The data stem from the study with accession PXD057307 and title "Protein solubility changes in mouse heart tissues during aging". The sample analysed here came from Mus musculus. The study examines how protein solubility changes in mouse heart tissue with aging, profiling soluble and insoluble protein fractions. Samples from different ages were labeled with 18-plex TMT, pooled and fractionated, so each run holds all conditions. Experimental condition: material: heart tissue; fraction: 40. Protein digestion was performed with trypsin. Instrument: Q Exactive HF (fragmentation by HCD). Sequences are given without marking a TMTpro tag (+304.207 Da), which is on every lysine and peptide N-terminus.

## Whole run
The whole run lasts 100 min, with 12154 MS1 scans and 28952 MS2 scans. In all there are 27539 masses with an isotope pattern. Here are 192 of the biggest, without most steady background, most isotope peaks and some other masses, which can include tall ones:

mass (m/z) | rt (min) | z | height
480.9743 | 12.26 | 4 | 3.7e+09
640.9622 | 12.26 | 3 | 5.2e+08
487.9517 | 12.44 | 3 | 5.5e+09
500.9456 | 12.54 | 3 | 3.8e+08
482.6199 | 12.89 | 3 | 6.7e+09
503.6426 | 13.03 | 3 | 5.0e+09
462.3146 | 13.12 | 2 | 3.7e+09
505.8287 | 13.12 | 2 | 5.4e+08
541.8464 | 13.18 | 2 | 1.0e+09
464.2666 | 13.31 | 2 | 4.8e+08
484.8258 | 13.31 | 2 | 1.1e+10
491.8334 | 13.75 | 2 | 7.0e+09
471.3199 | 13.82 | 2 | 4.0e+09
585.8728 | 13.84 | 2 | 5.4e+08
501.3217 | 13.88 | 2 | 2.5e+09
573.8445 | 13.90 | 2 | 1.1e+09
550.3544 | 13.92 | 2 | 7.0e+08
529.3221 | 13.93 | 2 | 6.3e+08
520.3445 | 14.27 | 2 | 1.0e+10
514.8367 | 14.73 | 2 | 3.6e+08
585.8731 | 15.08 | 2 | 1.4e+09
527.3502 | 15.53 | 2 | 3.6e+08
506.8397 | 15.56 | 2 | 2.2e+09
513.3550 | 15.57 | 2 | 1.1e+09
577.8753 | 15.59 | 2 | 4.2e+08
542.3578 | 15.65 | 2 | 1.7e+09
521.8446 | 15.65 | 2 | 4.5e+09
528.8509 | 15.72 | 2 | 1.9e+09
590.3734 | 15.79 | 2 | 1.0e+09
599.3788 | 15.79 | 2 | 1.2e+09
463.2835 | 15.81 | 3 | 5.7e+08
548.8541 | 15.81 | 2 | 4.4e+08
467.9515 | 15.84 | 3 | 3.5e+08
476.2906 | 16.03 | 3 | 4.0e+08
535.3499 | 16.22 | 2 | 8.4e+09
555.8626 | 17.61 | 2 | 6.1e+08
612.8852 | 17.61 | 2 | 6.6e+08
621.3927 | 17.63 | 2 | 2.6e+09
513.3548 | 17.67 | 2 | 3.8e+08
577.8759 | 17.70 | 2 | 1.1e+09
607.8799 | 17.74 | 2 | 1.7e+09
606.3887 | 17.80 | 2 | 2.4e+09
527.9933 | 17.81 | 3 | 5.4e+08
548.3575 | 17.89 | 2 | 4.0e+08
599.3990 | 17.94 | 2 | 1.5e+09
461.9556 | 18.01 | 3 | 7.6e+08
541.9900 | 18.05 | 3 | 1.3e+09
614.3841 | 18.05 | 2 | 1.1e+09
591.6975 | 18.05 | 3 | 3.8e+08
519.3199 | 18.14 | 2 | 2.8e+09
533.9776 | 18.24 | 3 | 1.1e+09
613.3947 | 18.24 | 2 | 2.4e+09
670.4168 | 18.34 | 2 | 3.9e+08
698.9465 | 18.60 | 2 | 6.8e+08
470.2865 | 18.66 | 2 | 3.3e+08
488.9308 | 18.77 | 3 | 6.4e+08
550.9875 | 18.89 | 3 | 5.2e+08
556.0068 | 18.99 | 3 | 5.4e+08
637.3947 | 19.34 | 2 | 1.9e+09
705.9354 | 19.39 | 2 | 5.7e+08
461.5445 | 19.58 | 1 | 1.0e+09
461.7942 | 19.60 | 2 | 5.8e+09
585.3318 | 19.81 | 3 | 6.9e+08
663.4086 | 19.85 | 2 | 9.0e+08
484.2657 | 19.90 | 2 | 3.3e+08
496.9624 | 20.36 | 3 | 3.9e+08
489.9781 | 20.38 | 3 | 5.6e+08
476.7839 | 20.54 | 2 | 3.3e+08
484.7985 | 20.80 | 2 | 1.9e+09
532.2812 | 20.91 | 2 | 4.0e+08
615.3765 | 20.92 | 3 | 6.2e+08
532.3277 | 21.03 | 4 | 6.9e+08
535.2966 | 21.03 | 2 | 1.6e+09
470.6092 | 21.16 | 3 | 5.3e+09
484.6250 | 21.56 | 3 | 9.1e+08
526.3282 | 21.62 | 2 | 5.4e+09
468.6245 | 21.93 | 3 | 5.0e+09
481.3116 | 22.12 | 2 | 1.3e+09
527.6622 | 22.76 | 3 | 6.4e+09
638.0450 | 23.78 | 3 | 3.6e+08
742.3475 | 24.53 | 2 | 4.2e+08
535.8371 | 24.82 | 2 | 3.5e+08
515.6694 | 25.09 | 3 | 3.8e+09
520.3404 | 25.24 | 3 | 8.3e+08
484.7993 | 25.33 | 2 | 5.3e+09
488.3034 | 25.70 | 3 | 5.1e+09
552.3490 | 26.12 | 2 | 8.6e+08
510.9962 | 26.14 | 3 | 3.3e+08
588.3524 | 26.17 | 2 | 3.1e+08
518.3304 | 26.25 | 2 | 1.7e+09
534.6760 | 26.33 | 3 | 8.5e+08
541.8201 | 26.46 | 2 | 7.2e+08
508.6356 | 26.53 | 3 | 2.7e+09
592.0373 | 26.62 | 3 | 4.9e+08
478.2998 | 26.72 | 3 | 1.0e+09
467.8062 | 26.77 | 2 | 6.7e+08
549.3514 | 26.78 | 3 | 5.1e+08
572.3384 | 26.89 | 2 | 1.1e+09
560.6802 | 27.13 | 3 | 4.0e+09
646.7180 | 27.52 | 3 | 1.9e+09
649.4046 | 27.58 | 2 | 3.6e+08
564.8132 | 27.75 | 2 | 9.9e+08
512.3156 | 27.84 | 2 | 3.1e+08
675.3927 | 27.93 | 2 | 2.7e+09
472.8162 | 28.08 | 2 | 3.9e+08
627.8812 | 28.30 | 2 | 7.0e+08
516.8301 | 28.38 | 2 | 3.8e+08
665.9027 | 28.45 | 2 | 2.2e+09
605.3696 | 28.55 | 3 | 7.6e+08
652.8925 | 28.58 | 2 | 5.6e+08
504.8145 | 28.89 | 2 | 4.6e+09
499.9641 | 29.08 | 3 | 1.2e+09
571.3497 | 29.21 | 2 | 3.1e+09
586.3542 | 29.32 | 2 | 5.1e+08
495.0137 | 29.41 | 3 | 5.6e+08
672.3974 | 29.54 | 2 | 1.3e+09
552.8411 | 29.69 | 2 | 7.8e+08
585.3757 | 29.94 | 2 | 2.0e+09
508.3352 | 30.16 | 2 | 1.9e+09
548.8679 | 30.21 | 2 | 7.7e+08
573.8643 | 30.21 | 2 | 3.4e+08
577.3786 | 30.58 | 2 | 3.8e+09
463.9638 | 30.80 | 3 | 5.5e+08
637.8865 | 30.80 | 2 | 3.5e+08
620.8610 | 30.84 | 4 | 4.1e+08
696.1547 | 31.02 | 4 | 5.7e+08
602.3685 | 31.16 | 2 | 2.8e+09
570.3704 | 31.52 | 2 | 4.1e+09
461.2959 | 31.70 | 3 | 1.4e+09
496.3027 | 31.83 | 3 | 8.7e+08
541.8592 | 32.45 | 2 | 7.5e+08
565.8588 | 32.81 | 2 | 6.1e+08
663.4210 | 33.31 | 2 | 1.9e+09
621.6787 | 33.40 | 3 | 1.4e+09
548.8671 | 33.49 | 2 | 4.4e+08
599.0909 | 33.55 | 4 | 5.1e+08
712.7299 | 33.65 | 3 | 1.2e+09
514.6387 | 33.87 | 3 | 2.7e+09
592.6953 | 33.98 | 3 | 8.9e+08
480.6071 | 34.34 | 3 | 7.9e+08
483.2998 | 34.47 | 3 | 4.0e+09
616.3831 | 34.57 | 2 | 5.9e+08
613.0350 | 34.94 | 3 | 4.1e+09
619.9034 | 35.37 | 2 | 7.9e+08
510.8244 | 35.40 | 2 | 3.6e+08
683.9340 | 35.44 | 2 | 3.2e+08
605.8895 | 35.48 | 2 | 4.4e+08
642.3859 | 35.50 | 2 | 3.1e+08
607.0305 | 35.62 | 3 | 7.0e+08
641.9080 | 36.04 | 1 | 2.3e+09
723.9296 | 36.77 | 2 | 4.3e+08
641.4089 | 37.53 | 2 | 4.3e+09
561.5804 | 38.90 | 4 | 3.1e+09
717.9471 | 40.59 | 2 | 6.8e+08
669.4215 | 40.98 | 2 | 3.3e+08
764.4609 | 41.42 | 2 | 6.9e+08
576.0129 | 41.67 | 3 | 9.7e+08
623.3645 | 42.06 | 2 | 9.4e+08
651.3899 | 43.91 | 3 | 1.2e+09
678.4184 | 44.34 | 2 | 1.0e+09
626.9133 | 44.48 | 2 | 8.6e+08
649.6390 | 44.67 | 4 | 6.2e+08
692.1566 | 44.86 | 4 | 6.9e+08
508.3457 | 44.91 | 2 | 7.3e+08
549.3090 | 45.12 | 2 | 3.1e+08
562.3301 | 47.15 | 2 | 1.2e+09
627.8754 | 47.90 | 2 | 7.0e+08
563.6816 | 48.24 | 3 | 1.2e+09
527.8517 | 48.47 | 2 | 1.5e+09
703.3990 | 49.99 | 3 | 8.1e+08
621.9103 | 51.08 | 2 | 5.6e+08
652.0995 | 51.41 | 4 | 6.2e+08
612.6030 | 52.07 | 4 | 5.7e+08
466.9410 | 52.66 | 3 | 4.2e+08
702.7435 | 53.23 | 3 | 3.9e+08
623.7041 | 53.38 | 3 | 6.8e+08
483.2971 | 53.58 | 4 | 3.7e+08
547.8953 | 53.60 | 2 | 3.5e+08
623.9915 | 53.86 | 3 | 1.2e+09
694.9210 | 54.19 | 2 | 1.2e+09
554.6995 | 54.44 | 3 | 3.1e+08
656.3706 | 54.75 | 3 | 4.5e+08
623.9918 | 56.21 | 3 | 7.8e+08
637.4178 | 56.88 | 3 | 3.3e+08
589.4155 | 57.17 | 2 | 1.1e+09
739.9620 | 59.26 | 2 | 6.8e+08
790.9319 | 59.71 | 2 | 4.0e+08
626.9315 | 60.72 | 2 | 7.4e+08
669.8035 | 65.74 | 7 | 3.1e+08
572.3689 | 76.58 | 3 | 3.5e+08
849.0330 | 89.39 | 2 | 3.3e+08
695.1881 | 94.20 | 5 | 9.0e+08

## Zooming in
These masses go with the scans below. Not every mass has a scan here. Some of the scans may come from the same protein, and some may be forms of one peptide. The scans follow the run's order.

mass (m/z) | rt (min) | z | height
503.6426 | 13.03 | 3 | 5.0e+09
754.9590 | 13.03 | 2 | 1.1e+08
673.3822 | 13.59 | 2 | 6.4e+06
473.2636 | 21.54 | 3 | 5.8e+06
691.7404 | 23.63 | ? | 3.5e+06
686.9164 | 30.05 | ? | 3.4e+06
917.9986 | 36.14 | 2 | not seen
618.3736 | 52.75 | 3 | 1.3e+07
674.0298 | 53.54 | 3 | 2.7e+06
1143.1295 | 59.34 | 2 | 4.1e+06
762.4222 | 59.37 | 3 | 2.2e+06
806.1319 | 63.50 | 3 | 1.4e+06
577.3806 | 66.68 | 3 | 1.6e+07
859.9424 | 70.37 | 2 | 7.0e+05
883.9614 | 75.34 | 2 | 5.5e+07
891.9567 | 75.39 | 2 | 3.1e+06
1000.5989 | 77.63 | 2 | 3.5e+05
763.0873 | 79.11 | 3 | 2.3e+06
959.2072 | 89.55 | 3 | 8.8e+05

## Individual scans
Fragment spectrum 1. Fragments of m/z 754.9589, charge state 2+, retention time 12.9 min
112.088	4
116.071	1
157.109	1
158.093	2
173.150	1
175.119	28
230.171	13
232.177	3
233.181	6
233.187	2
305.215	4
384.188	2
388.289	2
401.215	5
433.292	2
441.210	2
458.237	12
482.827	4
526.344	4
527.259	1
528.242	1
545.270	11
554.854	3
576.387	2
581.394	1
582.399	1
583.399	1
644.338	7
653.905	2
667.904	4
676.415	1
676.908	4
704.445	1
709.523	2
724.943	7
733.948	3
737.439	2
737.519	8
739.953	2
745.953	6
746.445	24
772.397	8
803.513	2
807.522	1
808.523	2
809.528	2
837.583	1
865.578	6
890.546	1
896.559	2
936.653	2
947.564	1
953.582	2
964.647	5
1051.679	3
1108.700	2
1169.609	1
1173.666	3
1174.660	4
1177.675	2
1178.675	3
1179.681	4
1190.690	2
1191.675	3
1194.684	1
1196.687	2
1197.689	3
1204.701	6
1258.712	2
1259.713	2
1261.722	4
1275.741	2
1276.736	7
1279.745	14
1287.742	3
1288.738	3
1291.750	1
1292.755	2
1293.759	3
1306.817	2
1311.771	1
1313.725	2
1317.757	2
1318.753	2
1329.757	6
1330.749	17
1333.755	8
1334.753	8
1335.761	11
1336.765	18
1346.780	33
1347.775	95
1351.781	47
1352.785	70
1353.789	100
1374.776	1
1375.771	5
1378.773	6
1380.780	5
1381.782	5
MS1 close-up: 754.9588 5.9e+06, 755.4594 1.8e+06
Annotated peaks:
- 112.088: imm R-17
- 157.109: y1-18
- 158.093: y1-17
- 175.119: y1
- 305.215: intact tag
- 384.188: y3-17
- 401.215: y3
- 441.210: y4-17
- 458.237: y4
- 526.344: b4^2+
- 527.259: y5-18
- 528.242: y5-17
- 545.270: y5
- 554.854: b5^2+
- 644.338: y6
- 667.904: b7^2+
- 709.523: a1
- 737.519: b1
- 745.953: precursor-18^2+
- 746.445: precursor-17^2+
- 772.397: y7
- 837.583: a2
- 865.578: b2
- 936.653: a3
- 964.647: b3
- 1051.679: b4
- 1108.700: b5
Peptide call: KQVSGPER
How sure: near certain, 99%

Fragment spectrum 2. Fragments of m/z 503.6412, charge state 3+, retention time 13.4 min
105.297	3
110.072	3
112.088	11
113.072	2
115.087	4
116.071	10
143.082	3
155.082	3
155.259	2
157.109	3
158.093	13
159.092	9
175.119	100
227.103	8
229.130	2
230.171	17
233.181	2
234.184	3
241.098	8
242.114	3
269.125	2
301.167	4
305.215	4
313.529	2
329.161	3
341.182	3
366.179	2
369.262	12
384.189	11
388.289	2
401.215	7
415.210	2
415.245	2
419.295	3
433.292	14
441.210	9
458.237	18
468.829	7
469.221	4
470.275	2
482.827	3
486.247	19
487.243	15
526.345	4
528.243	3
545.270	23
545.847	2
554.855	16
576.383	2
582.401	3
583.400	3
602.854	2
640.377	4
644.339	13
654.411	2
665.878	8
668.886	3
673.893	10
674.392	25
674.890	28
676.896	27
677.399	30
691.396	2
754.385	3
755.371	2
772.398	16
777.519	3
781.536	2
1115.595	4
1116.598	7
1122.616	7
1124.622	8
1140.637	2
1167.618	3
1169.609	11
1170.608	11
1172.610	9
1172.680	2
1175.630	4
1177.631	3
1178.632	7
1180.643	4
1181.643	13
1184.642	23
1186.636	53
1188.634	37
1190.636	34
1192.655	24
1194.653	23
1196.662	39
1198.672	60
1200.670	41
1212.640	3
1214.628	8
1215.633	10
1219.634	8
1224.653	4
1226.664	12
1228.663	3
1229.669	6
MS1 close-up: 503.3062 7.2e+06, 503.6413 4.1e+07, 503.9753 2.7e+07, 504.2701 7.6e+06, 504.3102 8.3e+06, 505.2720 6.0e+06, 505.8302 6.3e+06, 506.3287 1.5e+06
Same neutral mass as scan 1, in a different charge state and at about the same time. Recurring here: scan 1's b4^2+, b5^2+, y1, y3, y4, y5, y6 and y7.
Annotated peaks:
- 112.088: imm R-17
- 157.109: y1-18
- 158.093: y1-17
- 175.119: y1
- 242.114: internal-SGP
- 305.215: intact tag
- 341.182: internal-VSGP
- 369.262: b1^2+
- 384.189: y3-17
- 401.215: y3
- 433.292: b2^2+
- 441.210: y4-17
- 458.237: y4
- 482.827: b3^2+
- 526.345: b4^2+
- 528.243: y5-17
- 545.270: y5
- 545.847: b5-18^2+
- 554.855: b5^2+
- 644.339: y6
- 754.385: y7-18
- 755.371: y7-17
- 772.398: y7
Peptide call: KQVSGPER
How sure: near certain, 99%

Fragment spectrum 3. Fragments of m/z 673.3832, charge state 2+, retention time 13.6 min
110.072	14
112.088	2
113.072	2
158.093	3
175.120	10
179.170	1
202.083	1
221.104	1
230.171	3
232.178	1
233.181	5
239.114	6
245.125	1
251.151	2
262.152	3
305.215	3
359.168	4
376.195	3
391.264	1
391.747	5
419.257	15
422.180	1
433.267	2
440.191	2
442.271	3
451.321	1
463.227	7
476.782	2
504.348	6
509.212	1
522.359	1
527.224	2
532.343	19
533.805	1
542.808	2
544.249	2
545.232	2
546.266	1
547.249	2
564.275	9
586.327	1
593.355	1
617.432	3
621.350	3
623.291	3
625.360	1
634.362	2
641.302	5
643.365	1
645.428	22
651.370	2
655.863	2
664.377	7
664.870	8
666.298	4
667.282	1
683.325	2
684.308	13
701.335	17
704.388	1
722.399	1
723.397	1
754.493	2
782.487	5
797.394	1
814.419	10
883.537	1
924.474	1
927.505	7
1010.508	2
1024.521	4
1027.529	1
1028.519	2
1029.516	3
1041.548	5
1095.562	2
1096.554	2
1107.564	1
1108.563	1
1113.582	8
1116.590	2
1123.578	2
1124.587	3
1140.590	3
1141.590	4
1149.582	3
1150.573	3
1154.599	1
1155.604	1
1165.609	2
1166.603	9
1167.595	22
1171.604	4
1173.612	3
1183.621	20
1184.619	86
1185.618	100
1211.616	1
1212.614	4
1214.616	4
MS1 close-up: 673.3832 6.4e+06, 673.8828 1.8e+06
Annotated peaks:
- 110.072: imm H
- 112.088: imm R-17
- 158.093: y1-17
- 175.120: y1
- 245.125: y2-17
- 262.152: y2
- 305.215: intact tag
- 359.168: y3-17
- 376.195: y3
- 391.264: a1
- 391.747: b4^2+
- 419.257: b1
- 433.267: b5-18^2+
- 440.191: internal-HTSN
- 442.271: b5^2+
- 463.227: y4
- 476.782: b6-18^2+
- 504.348: a2
- 532.343: b2
- 533.805: b7-18^2+
- 542.808: b7^2+
- 546.266: y5-18
- 547.249: y5-17
- 564.275: y5
- 586.327: b8^2+
- 617.432: a3
- 645.428: b3
- 664.377: precursor-18^2+
- 664.870: precursor-17^2+
- 683.325: y6-18
- 684.308: y6-17
- 701.335: y6
- 754.493: a4
- 782.487: b4
- 797.394: y7-17
- 814.419: y7
- 883.537: b5
- 927.505: y8
Peptide call: NLIHTSNSR
How sure: near certain, 99%

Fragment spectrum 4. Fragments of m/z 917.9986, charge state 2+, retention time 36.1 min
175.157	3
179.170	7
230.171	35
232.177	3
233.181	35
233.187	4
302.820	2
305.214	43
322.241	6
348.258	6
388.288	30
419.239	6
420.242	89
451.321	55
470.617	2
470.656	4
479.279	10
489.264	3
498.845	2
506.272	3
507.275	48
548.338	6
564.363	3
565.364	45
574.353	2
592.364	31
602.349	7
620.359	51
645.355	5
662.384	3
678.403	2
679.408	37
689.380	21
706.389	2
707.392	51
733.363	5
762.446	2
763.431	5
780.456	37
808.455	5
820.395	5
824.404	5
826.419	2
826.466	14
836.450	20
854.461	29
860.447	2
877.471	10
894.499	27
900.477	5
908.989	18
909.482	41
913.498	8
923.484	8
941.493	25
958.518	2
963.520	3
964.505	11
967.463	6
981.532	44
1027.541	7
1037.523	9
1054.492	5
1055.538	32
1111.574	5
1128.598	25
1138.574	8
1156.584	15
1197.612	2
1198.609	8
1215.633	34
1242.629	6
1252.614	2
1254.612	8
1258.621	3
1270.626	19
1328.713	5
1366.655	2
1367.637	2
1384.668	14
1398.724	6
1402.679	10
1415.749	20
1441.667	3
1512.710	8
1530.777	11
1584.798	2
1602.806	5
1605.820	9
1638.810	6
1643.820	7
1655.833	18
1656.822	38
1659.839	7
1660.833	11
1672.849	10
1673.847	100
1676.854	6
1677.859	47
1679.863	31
Annotated peaks:
- 305.214: intact tag
- 420.242: b1
- 451.321: y1
- 479.279: a2
- 489.264: b2-18
- 507.275: b2
- 548.338: y2-17
- 565.364: y2
- 592.364: a3
- 602.349: b3-18
- 620.359: b3
- 662.384: y3-17
- 679.408: y3
- 689.380: b4-18
- 707.392: b4
- 762.446: y4-18
- 763.431: y4-17
- 780.456: y4
- 826.466: a5
- 836.450: b5-18
- 854.461: b5
- 877.471: y5-17
- 894.499: y5
- 908.989: precursor-18^2+
- 909.482: precursor-17^2+
- 913.498: a6
- 923.484: b6-18
- 941.493: b6
- 963.520: y6-18
- 964.505: y6-17
- 981.532: y6
- 1027.541: a7
- 1037.523: b7-18
- 1055.538: b7
- 1111.574: y7-17
- 1128.598: y7
- 1138.574: b8-18
- 1156.584: b8
- 1197.612: y8-18
- 1198.609: y8-17
- 1215.633: y8
- 1242.629: a9
- 1252.614: b9-18
- 1270.626: b9
- 1328.713: y9
- 1366.655: b10-18
- 1367.637: b10-17
- 1384.668: b10
- 1398.724: y10-17
- 1415.749: y10
Peptide call: DSLSFSNTNNK
How sure: near certain, 99%

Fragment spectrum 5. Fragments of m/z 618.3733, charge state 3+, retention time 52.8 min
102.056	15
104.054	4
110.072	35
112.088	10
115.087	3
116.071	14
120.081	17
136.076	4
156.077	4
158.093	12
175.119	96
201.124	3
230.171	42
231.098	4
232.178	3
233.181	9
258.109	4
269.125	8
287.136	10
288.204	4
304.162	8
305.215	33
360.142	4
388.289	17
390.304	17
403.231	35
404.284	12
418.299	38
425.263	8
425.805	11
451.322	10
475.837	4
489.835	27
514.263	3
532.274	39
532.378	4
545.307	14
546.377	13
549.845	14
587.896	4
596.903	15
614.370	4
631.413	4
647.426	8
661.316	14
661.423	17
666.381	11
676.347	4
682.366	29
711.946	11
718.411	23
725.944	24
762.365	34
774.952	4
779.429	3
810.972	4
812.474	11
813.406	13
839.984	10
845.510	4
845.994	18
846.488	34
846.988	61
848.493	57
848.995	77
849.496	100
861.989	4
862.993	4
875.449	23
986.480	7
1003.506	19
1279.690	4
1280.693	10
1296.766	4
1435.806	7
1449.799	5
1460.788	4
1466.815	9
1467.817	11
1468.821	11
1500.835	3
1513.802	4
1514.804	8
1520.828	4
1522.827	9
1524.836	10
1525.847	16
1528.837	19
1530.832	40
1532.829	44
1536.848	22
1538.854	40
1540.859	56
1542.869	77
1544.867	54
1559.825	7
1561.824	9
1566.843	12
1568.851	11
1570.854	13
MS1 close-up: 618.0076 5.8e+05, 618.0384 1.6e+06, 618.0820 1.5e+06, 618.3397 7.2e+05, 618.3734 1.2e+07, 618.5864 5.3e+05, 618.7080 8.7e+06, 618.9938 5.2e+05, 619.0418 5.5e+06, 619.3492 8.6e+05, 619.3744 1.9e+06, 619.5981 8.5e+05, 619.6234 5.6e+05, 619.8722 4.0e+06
Annotated peaks:
- 102.056: imm E
- 112.088: imm R-17
- 158.093: y1-17
- 175.119: y1
- 287.136: y2-17
- 304.162: y2
- 305.215: intact tag
- 360.142: internal-TEE
- 390.304: a1
- 403.231: y3
- 418.299: b1
- 425.805: b2^2+
- 489.835: b3^2+
- 514.263: y4-18
- 532.274: y4
- 546.377: b4^2+
- 587.896: b5-18^2+
- 596.903: b5^2+
- 661.316: y5
- 661.423: b6^2+
- 718.411: y9^2+
- 725.944: b7^2+
- 762.365: y6
- 875.449: y7
- 986.480: y8-17
- 1003.506: y8
- 1435.806: y9
Peptide call: IKQITEEVER
How sure: near certain, 99%

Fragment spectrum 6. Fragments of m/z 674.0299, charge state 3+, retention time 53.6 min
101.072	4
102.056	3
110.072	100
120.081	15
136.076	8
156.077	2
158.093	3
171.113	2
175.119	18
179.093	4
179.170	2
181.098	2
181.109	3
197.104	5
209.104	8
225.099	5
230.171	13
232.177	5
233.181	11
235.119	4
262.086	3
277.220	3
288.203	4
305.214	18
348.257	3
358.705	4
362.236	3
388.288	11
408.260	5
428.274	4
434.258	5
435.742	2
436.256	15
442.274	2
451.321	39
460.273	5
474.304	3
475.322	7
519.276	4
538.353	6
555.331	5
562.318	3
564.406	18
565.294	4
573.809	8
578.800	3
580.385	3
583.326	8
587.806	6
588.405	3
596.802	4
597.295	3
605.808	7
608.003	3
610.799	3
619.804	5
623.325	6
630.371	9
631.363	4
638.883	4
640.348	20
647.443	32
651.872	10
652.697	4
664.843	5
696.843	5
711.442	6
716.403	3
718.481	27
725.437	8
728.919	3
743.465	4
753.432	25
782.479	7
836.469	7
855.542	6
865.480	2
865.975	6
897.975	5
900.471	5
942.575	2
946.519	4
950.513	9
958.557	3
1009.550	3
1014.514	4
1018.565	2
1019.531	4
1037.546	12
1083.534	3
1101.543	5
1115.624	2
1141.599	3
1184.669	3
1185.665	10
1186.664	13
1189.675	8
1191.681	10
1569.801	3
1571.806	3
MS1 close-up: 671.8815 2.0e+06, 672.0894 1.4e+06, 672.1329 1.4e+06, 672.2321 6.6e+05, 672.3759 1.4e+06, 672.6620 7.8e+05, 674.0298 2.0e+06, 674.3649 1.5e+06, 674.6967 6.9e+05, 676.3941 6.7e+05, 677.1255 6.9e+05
Annotated peaks:
- 110.072: imm H
- 120.081: imm F
- 305.214: intact tag
- 408.260: a1
- 428.274: y5-64^2+
- 436.256: b1
- 451.321: y1
- 460.273: y5^2+
- 555.331: a2
- 564.406: y2
- 583.326: b2
- 610.799: b8-18^2+
- 619.804: b8^2+
- 640.348: b3
- 647.443: y3-64
- 652.697: precursor-64^3+
- 711.442: y3
- 718.481: y4-64
- 725.437: a4
- 753.432: b4
- 782.479: y4
- 836.469: b5-64
- 855.542: y5-64
- 900.471: b5
- 942.575: y6-64
- 950.513: b6-64
- 1014.514: b6
- 1037.546: b7-64
- 1083.534: b7-18
- 1101.543: b7
Peptide call: MFGLM[+15.9949]NSHAM[+15.9949]LK
How sure: near certain, 99%

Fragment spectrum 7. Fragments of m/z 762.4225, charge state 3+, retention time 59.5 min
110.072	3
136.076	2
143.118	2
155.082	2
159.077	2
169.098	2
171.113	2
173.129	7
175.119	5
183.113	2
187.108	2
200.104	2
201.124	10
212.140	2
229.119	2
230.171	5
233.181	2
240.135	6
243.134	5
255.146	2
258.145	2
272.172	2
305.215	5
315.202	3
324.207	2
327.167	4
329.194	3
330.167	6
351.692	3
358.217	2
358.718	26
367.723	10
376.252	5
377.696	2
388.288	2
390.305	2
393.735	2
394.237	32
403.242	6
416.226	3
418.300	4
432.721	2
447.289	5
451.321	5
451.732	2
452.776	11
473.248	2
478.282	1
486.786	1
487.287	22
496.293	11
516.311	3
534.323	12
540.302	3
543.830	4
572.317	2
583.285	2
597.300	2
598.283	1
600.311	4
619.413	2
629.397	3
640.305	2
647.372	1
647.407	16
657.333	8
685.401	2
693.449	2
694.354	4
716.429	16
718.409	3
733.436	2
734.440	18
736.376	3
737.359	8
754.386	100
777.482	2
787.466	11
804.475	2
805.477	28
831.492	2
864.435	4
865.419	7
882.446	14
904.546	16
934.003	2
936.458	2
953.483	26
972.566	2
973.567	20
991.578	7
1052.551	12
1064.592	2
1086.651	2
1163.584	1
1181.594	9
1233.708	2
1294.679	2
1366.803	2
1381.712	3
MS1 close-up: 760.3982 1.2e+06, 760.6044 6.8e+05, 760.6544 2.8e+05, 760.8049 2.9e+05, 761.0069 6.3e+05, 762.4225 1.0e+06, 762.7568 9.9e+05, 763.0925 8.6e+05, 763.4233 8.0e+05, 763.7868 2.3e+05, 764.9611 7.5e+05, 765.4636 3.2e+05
Annotated peaks:
- 143.118: internal-AV-28
- 155.082: internal-PG
- 159.077: internal-AS
- 169.098: internal-VS-18
- 171.113: internal-AV
- 173.129: internal-SI-28
- 175.119: y1
- 183.113: internal-SI-18
- 187.108: internal-VS
- 200.104: y4-17^2+
- 201.124: internal-SI
- 229.119: internal-EV
- 240.135: internal-SAV-18
- 243.134: internal-LE
- 255.146: y2-17
- 258.145: internal-SAV
- 272.172: y2
- 305.215: intact tag
- 329.194: y3
- 330.167: internal-SLE
- 376.252: b1
- 377.696: y8^2+
- 416.226: y4
- 432.721: y9-18^2+
- 447.289: b2
- 516.311: b3-18
- 534.323: b3
- 583.285: y6-17
- 600.311: y6
- 619.413: a4
- 629.397: b4-18
- 640.305: y7-17
- 647.407: b4
- 657.333: y7
- 716.429: b5-18
- 734.440: b5
- 736.376: y8-18
- 737.359: y8-17
- 754.386: y8
- 777.482: a6
- 787.466: b6-18
- 805.477: b6
- 864.435: y9-18
- 865.419: y9-17
- 882.446: y9
- 904.546: b7
- 936.458: y10-17
- 953.483: y10
- 973.567: b8-18
- 991.578: b8
- 1052.551: y11
- 1086.651: b9-18
- 1163.584: y12-18
- 1181.594: y12
- 1233.708: b10
- 1294.679: y13
- 1381.712: y14
Peptide call: AASISAVSLEVAQPGPSSGPR
How sure: near certain, 99%

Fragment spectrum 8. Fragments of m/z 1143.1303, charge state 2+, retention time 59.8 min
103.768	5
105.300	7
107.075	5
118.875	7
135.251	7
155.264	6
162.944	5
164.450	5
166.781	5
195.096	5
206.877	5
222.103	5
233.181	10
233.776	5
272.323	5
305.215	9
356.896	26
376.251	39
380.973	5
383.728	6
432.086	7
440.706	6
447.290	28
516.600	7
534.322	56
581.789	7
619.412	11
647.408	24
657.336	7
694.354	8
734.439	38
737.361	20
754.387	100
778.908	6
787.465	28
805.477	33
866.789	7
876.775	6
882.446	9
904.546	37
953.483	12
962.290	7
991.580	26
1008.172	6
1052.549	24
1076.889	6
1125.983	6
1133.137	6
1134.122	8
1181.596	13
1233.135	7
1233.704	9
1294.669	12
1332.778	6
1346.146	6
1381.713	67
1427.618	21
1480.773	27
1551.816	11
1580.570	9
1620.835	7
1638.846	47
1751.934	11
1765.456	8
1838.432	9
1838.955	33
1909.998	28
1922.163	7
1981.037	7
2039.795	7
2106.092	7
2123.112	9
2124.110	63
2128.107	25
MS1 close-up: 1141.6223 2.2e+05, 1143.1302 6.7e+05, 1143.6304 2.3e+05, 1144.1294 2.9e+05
The same neutral mass as scan 7, at another charge and at about the same time. The peaks in common include scan 7's y7, y8, y9, y10, y11, y12, y13 and y14.
Annotated peaks:
- 305.215: intact tag
- 376.251: b1
- 447.290: b2
- 534.322: b3
- 619.412: a4
- 647.408: b4
- 657.336: y7
- 734.439: b5
- 737.361: y8-17
- 754.387: y8
- 787.465: b6-18
- 805.477: b6
- 882.446: y9
- 904.546: b7
- 953.483: y10
- 991.580: b8
- 1052.549: y11
- 1134.122: precursor-18^2+
- 1181.596: y12
- 1233.704: b10
- 1294.669: y13
- 1332.778: b11
- 1381.713: y14
- 1480.773: y15
- 1551.816: y16
- 1620.835: y17-18
- 1638.846: y17
- 1751.934: y18
- 1838.955: y19
- 1909.998: y20
Peptide call: AASISAVSLEVAQPGPSSGPR
How sure: near certain, 99%

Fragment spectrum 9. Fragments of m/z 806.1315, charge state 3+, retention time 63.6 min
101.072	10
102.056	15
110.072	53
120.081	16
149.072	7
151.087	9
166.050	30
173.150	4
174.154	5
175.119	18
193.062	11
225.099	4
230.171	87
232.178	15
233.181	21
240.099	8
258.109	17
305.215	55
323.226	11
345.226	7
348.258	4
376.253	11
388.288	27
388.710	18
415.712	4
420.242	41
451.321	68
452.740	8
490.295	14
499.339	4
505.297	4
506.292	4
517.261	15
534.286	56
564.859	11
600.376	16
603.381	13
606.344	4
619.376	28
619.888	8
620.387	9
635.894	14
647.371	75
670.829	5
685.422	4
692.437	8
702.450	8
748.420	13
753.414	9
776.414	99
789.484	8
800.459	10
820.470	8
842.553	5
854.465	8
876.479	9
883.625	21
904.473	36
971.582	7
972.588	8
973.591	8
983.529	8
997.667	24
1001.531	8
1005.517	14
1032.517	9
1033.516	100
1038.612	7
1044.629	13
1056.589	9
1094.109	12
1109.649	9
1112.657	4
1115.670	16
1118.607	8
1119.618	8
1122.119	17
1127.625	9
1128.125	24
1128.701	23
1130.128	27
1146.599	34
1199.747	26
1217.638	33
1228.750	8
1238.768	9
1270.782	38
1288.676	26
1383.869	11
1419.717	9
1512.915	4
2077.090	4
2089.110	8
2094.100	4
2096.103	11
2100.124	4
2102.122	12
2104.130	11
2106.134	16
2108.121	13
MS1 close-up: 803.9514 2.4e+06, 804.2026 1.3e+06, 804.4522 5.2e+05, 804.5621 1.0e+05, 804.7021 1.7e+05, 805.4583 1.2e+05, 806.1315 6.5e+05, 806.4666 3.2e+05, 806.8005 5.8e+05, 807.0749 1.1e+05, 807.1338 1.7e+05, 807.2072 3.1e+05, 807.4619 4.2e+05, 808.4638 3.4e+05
Annotated peaks:
- 101.072: imm Q
- 102.056: imm E
- 240.099: internal-EQ-18
- 258.109: internal-EQ
- 305.215: intact tag
- 420.242: b1
- 451.321: y1
- 499.339: y3^2+
- 506.292: a2
- 517.261: b2-17
- 534.286: b2
- 564.859: y4^2+
- 600.376: y5^2+
- 619.376: a3
- 635.894: y6^2+
- 647.371: b3
- 692.437: y7^2+
- 748.420: a4
- 776.414: b4
- 800.459: precursor-17^3+
- 876.479: a5
- 883.625: y2
- 904.473: b5
- 983.529: b12^2+
- 997.667: y3
- 1005.517: a6
- 1033.516: b6
- 1118.607: a7
- 1119.618: a7 isotope
- 1128.701: y4
- 1146.599: b7
- 1199.747: y5
- 1217.638: b8
- 1270.782: y6
- 1288.676: b9
- 1383.869: y7
- 1419.717: b10
- 1512.915: y8
Peptide call: DNLEQEIAAMNKK
How sure: near certain, 99%

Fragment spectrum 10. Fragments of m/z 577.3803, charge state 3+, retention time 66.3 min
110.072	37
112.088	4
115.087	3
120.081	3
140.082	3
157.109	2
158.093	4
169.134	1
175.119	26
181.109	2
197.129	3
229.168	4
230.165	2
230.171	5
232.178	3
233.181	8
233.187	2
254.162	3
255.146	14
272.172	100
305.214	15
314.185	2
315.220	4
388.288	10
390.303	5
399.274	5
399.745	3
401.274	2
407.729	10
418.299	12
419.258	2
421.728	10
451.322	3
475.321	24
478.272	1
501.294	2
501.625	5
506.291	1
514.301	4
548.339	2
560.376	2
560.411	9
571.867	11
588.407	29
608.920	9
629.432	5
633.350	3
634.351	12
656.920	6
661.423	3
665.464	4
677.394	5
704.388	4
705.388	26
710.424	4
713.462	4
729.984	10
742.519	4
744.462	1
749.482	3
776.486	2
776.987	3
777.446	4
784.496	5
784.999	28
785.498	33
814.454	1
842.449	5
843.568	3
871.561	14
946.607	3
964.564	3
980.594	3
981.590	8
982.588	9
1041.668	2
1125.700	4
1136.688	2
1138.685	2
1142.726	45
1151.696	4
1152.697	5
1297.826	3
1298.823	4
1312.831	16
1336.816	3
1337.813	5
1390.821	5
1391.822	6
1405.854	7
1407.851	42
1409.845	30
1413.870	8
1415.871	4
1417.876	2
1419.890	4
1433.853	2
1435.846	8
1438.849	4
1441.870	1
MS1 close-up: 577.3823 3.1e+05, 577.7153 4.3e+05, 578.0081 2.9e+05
Annotated peaks:
- 112.088: imm R-17
- 157.109: y1-18
- 158.093: y1-17
- 175.119: y1
- 254.162: y2-18
- 255.146: y2-17
- 272.172: y2
- 305.214: intact tag
- 390.303: a1
- 418.299: b1
- 475.321: b2
- 514.301: y4
- 560.411: a3
- 571.867: y7^2+
- 588.407: b3
- 608.920: b6^2+
- 629.432: internal-PVK
- 656.920: y9^2+
- 665.464: b7^2+
- 729.984: b8^2+
- 742.519: internal-IPVK
- 871.561: internal-PVKLE
- 946.607: y5
- 1125.700: y7-17
- 1142.726: y7
- 1312.831: y9
Peptide call: LGIPVKLEPR
How sure: near certain, 99%

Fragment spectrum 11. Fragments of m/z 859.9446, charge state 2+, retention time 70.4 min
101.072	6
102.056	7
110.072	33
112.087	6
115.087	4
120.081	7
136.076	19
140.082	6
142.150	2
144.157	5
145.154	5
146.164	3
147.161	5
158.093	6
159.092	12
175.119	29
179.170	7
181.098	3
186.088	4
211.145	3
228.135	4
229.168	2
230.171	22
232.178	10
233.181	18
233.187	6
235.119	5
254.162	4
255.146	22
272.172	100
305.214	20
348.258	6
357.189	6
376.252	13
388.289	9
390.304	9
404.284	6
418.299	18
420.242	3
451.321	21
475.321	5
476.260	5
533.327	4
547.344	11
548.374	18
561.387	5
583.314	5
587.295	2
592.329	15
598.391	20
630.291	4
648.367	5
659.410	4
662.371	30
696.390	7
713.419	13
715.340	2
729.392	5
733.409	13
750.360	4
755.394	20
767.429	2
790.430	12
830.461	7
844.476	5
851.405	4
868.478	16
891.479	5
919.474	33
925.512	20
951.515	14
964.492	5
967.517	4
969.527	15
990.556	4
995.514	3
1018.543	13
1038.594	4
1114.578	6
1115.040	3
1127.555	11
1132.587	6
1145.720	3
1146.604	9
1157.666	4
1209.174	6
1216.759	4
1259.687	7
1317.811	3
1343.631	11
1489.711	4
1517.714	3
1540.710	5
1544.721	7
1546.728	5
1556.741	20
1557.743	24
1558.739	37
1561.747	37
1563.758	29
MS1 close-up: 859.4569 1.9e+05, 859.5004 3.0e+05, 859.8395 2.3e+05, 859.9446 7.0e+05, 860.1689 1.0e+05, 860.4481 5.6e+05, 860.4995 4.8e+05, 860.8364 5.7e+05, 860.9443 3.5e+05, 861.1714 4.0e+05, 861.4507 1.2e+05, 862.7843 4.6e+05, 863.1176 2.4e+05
Annotated peaks:
- 102.056: imm E
- 112.087: imm R-17
- 136.076: imm Y
- 158.093: y1-17
- 159.092: imm W
- 175.119: y1
- 254.162: y2-18
- 255.146: y2-17
- 272.172: y2
- 305.214: intact tag
- 348.258: a1
- 376.252: b1
- 587.295: y4
- 592.329: b3
- 750.360: y5
- 755.394: b4
- 851.405: y6
- 868.478: b5
- 951.515: b6-18
- 964.492: y7
- 969.527: b6
- 1114.578: b7-18
- 1127.555: y8
- 1132.587: b7
- 1343.631: y10
Peptide call: ASEYLTYWEPR
How sure: near certain, 99%
Apparently also in the isolation window: LEDAGEVQLTAKDFK (3+, m/z 859.50): y1 451.321, b2 547.344, y2 598.391, b3 662.371, y3 713.419, b4 733.409, b5 790.430, b6 919.474, b7 1018.543, y4 1145.720, b8 1146.604, y5 1216.759, b9 1259.687, y6 1317.811

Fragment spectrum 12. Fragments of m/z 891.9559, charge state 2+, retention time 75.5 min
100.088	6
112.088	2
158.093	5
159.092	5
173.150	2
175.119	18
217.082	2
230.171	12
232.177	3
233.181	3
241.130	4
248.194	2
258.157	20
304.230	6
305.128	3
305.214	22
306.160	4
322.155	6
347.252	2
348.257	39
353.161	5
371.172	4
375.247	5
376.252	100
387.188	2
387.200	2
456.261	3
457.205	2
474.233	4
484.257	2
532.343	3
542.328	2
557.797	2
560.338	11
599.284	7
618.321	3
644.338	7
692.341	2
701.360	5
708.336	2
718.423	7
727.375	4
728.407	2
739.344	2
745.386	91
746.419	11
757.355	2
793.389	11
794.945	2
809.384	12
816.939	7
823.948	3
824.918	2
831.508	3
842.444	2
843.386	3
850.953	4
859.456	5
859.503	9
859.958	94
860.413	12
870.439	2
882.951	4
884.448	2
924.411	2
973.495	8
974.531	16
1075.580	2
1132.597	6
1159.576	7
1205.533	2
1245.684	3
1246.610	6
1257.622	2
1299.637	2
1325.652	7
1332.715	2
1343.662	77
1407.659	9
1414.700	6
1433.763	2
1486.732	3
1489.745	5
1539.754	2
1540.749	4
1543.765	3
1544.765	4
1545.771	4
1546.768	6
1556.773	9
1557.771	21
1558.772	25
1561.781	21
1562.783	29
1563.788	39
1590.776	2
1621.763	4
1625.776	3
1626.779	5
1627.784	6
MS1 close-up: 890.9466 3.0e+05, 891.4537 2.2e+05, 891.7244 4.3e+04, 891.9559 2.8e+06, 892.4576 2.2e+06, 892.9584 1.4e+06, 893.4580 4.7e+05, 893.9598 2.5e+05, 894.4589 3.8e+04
Annotated peaks:
- 112.088: imm R-17
- 158.093: y1-17
- 159.092: imm W
- 175.119: y1
- 258.157: y2-64
- 305.128: y2-17
- 305.214: intact tag
- 322.155: y2
- 348.257: a1
- 353.161: internal-PSW-18
- 371.172: internal-PSW
- 376.252: b1
- 387.188: internal-IDTG
- 387.200: y3-64
- 474.233: y4-64
- 484.257: internal-PSWI
- 532.343: a3
- 542.328: b3-18
- 560.338: b3
- 599.284: internal-PSWID
- 644.338: y6-64
- 708.336: y6
- 718.423: a4
- 728.407: b4-18
- 745.386: y7-64
- 746.419: b4
- 809.384: y7
- 831.508: a5
- 859.503: b5
- 859.958: precursor-64^2+
- 860.413: y8-64
- 882.951: precursor-18^2+
- 924.411: y8
- 973.495: y9-64
- 974.531: b6
- 1075.580: b7
- 1132.597: b8
- 1159.576: y10-64
- 1245.684: b9
- 1246.610: y11-64
- 1332.715: b10
- 1343.662: y12-64
- 1407.659: y12
- 1590.776: b12-18
Peptide call: APSWIDTGLSEM[+15.9949]R
How sure: near certain, 99%

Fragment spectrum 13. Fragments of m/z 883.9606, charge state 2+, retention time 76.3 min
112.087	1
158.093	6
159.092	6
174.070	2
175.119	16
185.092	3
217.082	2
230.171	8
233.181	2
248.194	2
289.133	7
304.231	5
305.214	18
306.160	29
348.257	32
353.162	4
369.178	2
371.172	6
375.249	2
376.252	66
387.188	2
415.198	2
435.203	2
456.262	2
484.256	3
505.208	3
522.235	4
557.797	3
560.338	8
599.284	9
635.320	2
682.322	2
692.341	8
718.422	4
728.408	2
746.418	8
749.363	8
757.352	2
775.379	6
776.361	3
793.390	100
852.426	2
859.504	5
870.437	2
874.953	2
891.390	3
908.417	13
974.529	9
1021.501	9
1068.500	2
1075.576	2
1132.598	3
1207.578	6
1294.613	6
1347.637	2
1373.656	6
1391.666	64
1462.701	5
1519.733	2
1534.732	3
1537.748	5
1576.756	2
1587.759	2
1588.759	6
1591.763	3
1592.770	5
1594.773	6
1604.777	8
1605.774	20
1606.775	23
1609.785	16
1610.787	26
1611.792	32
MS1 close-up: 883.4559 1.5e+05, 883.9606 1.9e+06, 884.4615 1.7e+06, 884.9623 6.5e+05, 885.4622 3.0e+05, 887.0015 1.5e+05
Relative to scan 12, this peptide measures about 15.99 Da lighter. Shared peaks include scan 12's b1, b3, b4, b5, b6, b7, b8 and y1. Shifted by that mass: scan 12's y2 to 306.160, y6 to 692.341, y7 to 793.390, y8 to 908.417, y12 to 1391.666.
Annotated peaks:
- 112.087: imm R-17
- 158.093: y1-17
- 159.092: imm W
- 175.119: y1
- 185.092: internal-PS
- 217.082: internal-DT
- 289.133: y2-17
- 305.214: intact tag
- 306.160: y2
- 348.257: a1
- 353.162: internal-PSW-18
- 371.172: internal-PSW
- 376.252: b1
- 387.188: internal-IDTG
- 415.198: internal-WID
- 435.203: y3
- 484.256: internal-PSWI
- 505.208: y4-17
- 522.235: y4
- 560.338: b3
- 599.284: internal-PSWID
- 635.320: y5
- 692.341: y6
- 718.422: a4
- 728.408: b4-18
- 746.418: b4
- 775.379: y7-18
- 776.361: y7-17
- 793.390: y7
- 859.504: b5
- 874.953: precursor-18^2+
- 891.390: y8-17
- 908.417: y8
- 974.529: b6
- 1021.501: y9
- 1075.576: b7
- 1132.598: b8
- 1207.578: y10
- 1294.613: y11
- 1373.656: y12-18
- 1391.666: y12
Peptide call: APSWIDTGLSEMR
How sure: near certain, 99%

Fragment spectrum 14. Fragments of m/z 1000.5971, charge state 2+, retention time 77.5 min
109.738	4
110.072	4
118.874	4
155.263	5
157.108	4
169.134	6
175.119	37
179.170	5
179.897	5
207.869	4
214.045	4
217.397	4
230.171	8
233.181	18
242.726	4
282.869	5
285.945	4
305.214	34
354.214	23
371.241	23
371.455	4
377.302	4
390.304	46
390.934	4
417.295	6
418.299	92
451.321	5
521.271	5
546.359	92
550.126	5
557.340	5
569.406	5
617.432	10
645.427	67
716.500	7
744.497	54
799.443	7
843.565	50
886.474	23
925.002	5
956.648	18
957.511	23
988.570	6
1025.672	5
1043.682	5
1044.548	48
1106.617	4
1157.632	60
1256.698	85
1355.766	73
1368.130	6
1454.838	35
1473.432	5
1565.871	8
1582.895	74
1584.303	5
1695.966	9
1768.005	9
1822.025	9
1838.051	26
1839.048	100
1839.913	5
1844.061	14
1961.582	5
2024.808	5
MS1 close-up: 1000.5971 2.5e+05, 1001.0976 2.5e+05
Annotated peaks:
- 157.108: y1-18
- 175.119: y1
- 305.214: intact tag
- 354.214: y3-17
- 371.241: y3
- 390.304: a1
- 418.299: b1
- 546.359: b2
- 557.340: y5
- 617.432: a3
- 645.427: b3
- 716.500: a4
- 744.497: b4
- 799.443: y8
- 843.565: b5
- 886.474: y9
- 956.648: b6
- 957.511: y10
- 1025.672: b7-18
- 1043.682: b7
- 1044.548: y11
- 1157.632: y12
- 1256.698: y13
- 1355.766: y14
- 1454.838: y15
- 1565.871: y16-17
- 1582.895: y16
Peptide call: IQVVVLSASGANSVPVR
How sure: near certain, 99%

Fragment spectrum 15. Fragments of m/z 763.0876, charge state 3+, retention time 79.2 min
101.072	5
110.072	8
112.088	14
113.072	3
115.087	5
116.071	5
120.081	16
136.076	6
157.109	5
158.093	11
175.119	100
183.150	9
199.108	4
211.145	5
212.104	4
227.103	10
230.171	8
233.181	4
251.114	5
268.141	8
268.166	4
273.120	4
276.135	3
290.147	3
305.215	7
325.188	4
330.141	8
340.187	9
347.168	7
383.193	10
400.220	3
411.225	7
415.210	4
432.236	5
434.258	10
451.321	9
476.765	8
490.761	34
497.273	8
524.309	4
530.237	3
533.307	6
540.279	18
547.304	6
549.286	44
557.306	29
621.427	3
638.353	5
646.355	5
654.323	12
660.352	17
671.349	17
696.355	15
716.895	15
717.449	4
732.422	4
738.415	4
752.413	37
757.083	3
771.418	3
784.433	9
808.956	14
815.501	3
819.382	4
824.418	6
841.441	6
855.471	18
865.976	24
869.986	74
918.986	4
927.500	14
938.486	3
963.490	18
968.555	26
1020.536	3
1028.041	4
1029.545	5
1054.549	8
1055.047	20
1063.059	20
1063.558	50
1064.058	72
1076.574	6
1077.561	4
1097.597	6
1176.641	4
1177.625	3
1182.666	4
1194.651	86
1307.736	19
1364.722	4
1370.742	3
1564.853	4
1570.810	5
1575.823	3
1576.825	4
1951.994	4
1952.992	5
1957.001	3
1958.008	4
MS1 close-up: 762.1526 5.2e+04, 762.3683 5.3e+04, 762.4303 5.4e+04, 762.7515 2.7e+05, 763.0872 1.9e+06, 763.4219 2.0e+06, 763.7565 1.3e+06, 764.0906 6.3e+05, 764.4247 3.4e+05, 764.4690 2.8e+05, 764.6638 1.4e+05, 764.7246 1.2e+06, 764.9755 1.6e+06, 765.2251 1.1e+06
Annotated peaks:
- 101.072: imm Q
- 112.088: imm R-17
- 120.081: imm F
- 157.109: y1-18
- 158.093: y1-17
- 175.119: y1
- 183.150: internal-IP-28
- 199.108: internal-PE-28
- 211.145: internal-IP
- 212.104: internal-NP
- 227.103: internal-PE
- 268.166: internal-PLG
- 273.120: y2-17
- 276.135: internal-FQ
- 290.147: y2
- 305.215: intact tag
- 325.188: internal-INP
- 330.141: y3-17
- 340.187: internal-IPE
- 347.168: y3
- 383.193: internal-PLGD
- 411.225: internal-PELA
- 432.236: internal-FQR
- 434.258: b1
- 490.761: b5^2+
- 524.309: internal-PELAI
- 540.279: y5-17
- 547.304: b6^2+
- 549.286: b2
- 557.306: y5
- 638.353: internal-PELAIN
- 654.323: y6-17
- 660.352: b8^2+
- 671.349: y6
- 696.355: b3
- 716.895: b9^2+
- 732.422: y13^2+
- 752.413: b10^2+
- 757.083: precursor-18^3+
- 784.433: y7
- 808.956: b11^2+
- 824.418: b4
- 855.471: y8
- 865.976: b12^2+
- 869.986: y15^2+
- 918.986: y16-17^2+
- 927.500: y16^2+
- 963.490: b5-17
- 968.555: y9
- 1076.574: b6-17
- 1097.597: y10
- 1176.641: y11-18
- 1177.625: y11-17
- 1194.651: y11
- 1307.736: y12
Peptide call: EDFQRIPELAINPLGDR
How sure: near certain, 99%

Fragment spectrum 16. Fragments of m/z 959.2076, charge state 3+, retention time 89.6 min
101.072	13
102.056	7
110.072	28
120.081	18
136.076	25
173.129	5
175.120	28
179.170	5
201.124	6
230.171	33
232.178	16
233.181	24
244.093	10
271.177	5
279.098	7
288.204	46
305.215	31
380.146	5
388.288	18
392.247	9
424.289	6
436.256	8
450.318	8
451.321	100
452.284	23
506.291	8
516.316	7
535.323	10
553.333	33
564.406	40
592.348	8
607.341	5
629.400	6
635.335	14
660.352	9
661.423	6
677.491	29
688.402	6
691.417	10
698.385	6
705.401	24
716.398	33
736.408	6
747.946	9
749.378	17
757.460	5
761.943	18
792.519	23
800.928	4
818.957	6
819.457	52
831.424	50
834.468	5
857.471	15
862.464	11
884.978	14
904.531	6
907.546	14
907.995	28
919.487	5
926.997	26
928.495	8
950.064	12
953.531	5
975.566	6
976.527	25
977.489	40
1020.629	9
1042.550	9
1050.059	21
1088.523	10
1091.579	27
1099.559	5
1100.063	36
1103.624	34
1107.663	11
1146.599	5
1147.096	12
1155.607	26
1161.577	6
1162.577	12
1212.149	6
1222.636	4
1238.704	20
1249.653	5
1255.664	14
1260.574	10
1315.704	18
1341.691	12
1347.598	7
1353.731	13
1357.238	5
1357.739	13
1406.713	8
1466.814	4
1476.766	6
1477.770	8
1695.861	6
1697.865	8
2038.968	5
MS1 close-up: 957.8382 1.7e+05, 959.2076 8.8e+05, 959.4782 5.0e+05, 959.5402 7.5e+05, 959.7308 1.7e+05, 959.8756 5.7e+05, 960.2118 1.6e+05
Annotated peaks:
- 102.056: imm E
- 305.215: intact tag
- 392.247: b1
- 451.321: y1
- 506.291: b2
- 564.406: y2
- 607.341: a3
- 635.335: b3
- 661.423: internal-LDK
- 677.491: y3
- 705.401: b7^2+
- 749.378: b4
- 761.943: b8^2+
- 792.519: y4
- 819.457: b9^2+
- 834.468: a5
- 862.464: b5
- 884.978: b10^2+
- 907.546: y5
- 919.487: b11-18^2+
- 928.495: b11^2+
- 950.064: y11^2+
- 953.531: precursor-17^3+
- 976.527: b12-17^2+
- 977.489: b6
- 1020.629: y6
- 1042.550: b13^2+
- 1100.063: b14^2+
- 1107.663: y7
- 1238.704: y8
- 1353.731: y9
- 1466.814: y10
Peptide call: SNENLDKIDMSLDDIIK
How sure: near certain, 99%

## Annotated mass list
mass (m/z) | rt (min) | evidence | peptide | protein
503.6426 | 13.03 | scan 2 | KQVSGPER | Cryab
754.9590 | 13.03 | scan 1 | KQVSGPER | Cryab
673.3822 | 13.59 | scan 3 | NLIHTSNSR | Hspg2
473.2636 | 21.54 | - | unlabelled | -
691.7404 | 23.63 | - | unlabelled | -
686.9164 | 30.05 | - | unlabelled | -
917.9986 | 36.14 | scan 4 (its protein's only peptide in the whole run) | DSLSFSNTNNK | C1qa (rests on one peptide)
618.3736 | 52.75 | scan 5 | IKQITEEVER | Mfn2
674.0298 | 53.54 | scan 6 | MFGLM[+15.9949]NSHAM[+15.9949]LK | Hspg2
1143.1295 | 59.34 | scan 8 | AASISAVSLEVAQPGPSSGPR | Hspg2
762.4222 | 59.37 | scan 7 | AASISAVSLEVAQPGPSSGPR | Hspg2
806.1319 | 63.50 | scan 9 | DNLEQEIAAMNKK | Mfn2
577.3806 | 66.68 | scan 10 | LGIPVKLEPR | Hspg2
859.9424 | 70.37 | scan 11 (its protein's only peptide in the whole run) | ASEYLTYWEPR | F5 (rests on one peptide)
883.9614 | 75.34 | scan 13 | APSWIDTGLSEMR | Cryab
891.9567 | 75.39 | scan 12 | APSWIDTGLSEM[+15.9949]R | Cryab
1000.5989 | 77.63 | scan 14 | IQVVVLSASGANSVPVR | Hspg2
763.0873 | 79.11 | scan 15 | EDFQRIPELAINPLGDR | Chp1
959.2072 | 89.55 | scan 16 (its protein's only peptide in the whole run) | SNENLDKIDMSLDDIIK | Fyttd1 (rests on one peptide)

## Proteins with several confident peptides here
- Scans 1, 2, 12 and 13: 2 peptides of Alpha-crystallin B chain (Cryab, P23927). These scans cover residues 57-69 and 150-157 of its 175 residues.
- Scans 3, 6, 7, 8, 10 and 14: 5 peptides of Basement membrane-specific heparan sulfate proteoglycan core protein (Hspg2, E9PZ16). These scans cover residues 1503-1523, 1749-1757, 2037-2053 and 3146-3167 of its 4383 residues.
- Scans 5 and 9: 2 peptides of Mitofusin-2 (Mfn2, Q80U63). These scans cover residues 419-428 and 708-720 of its 757 residues.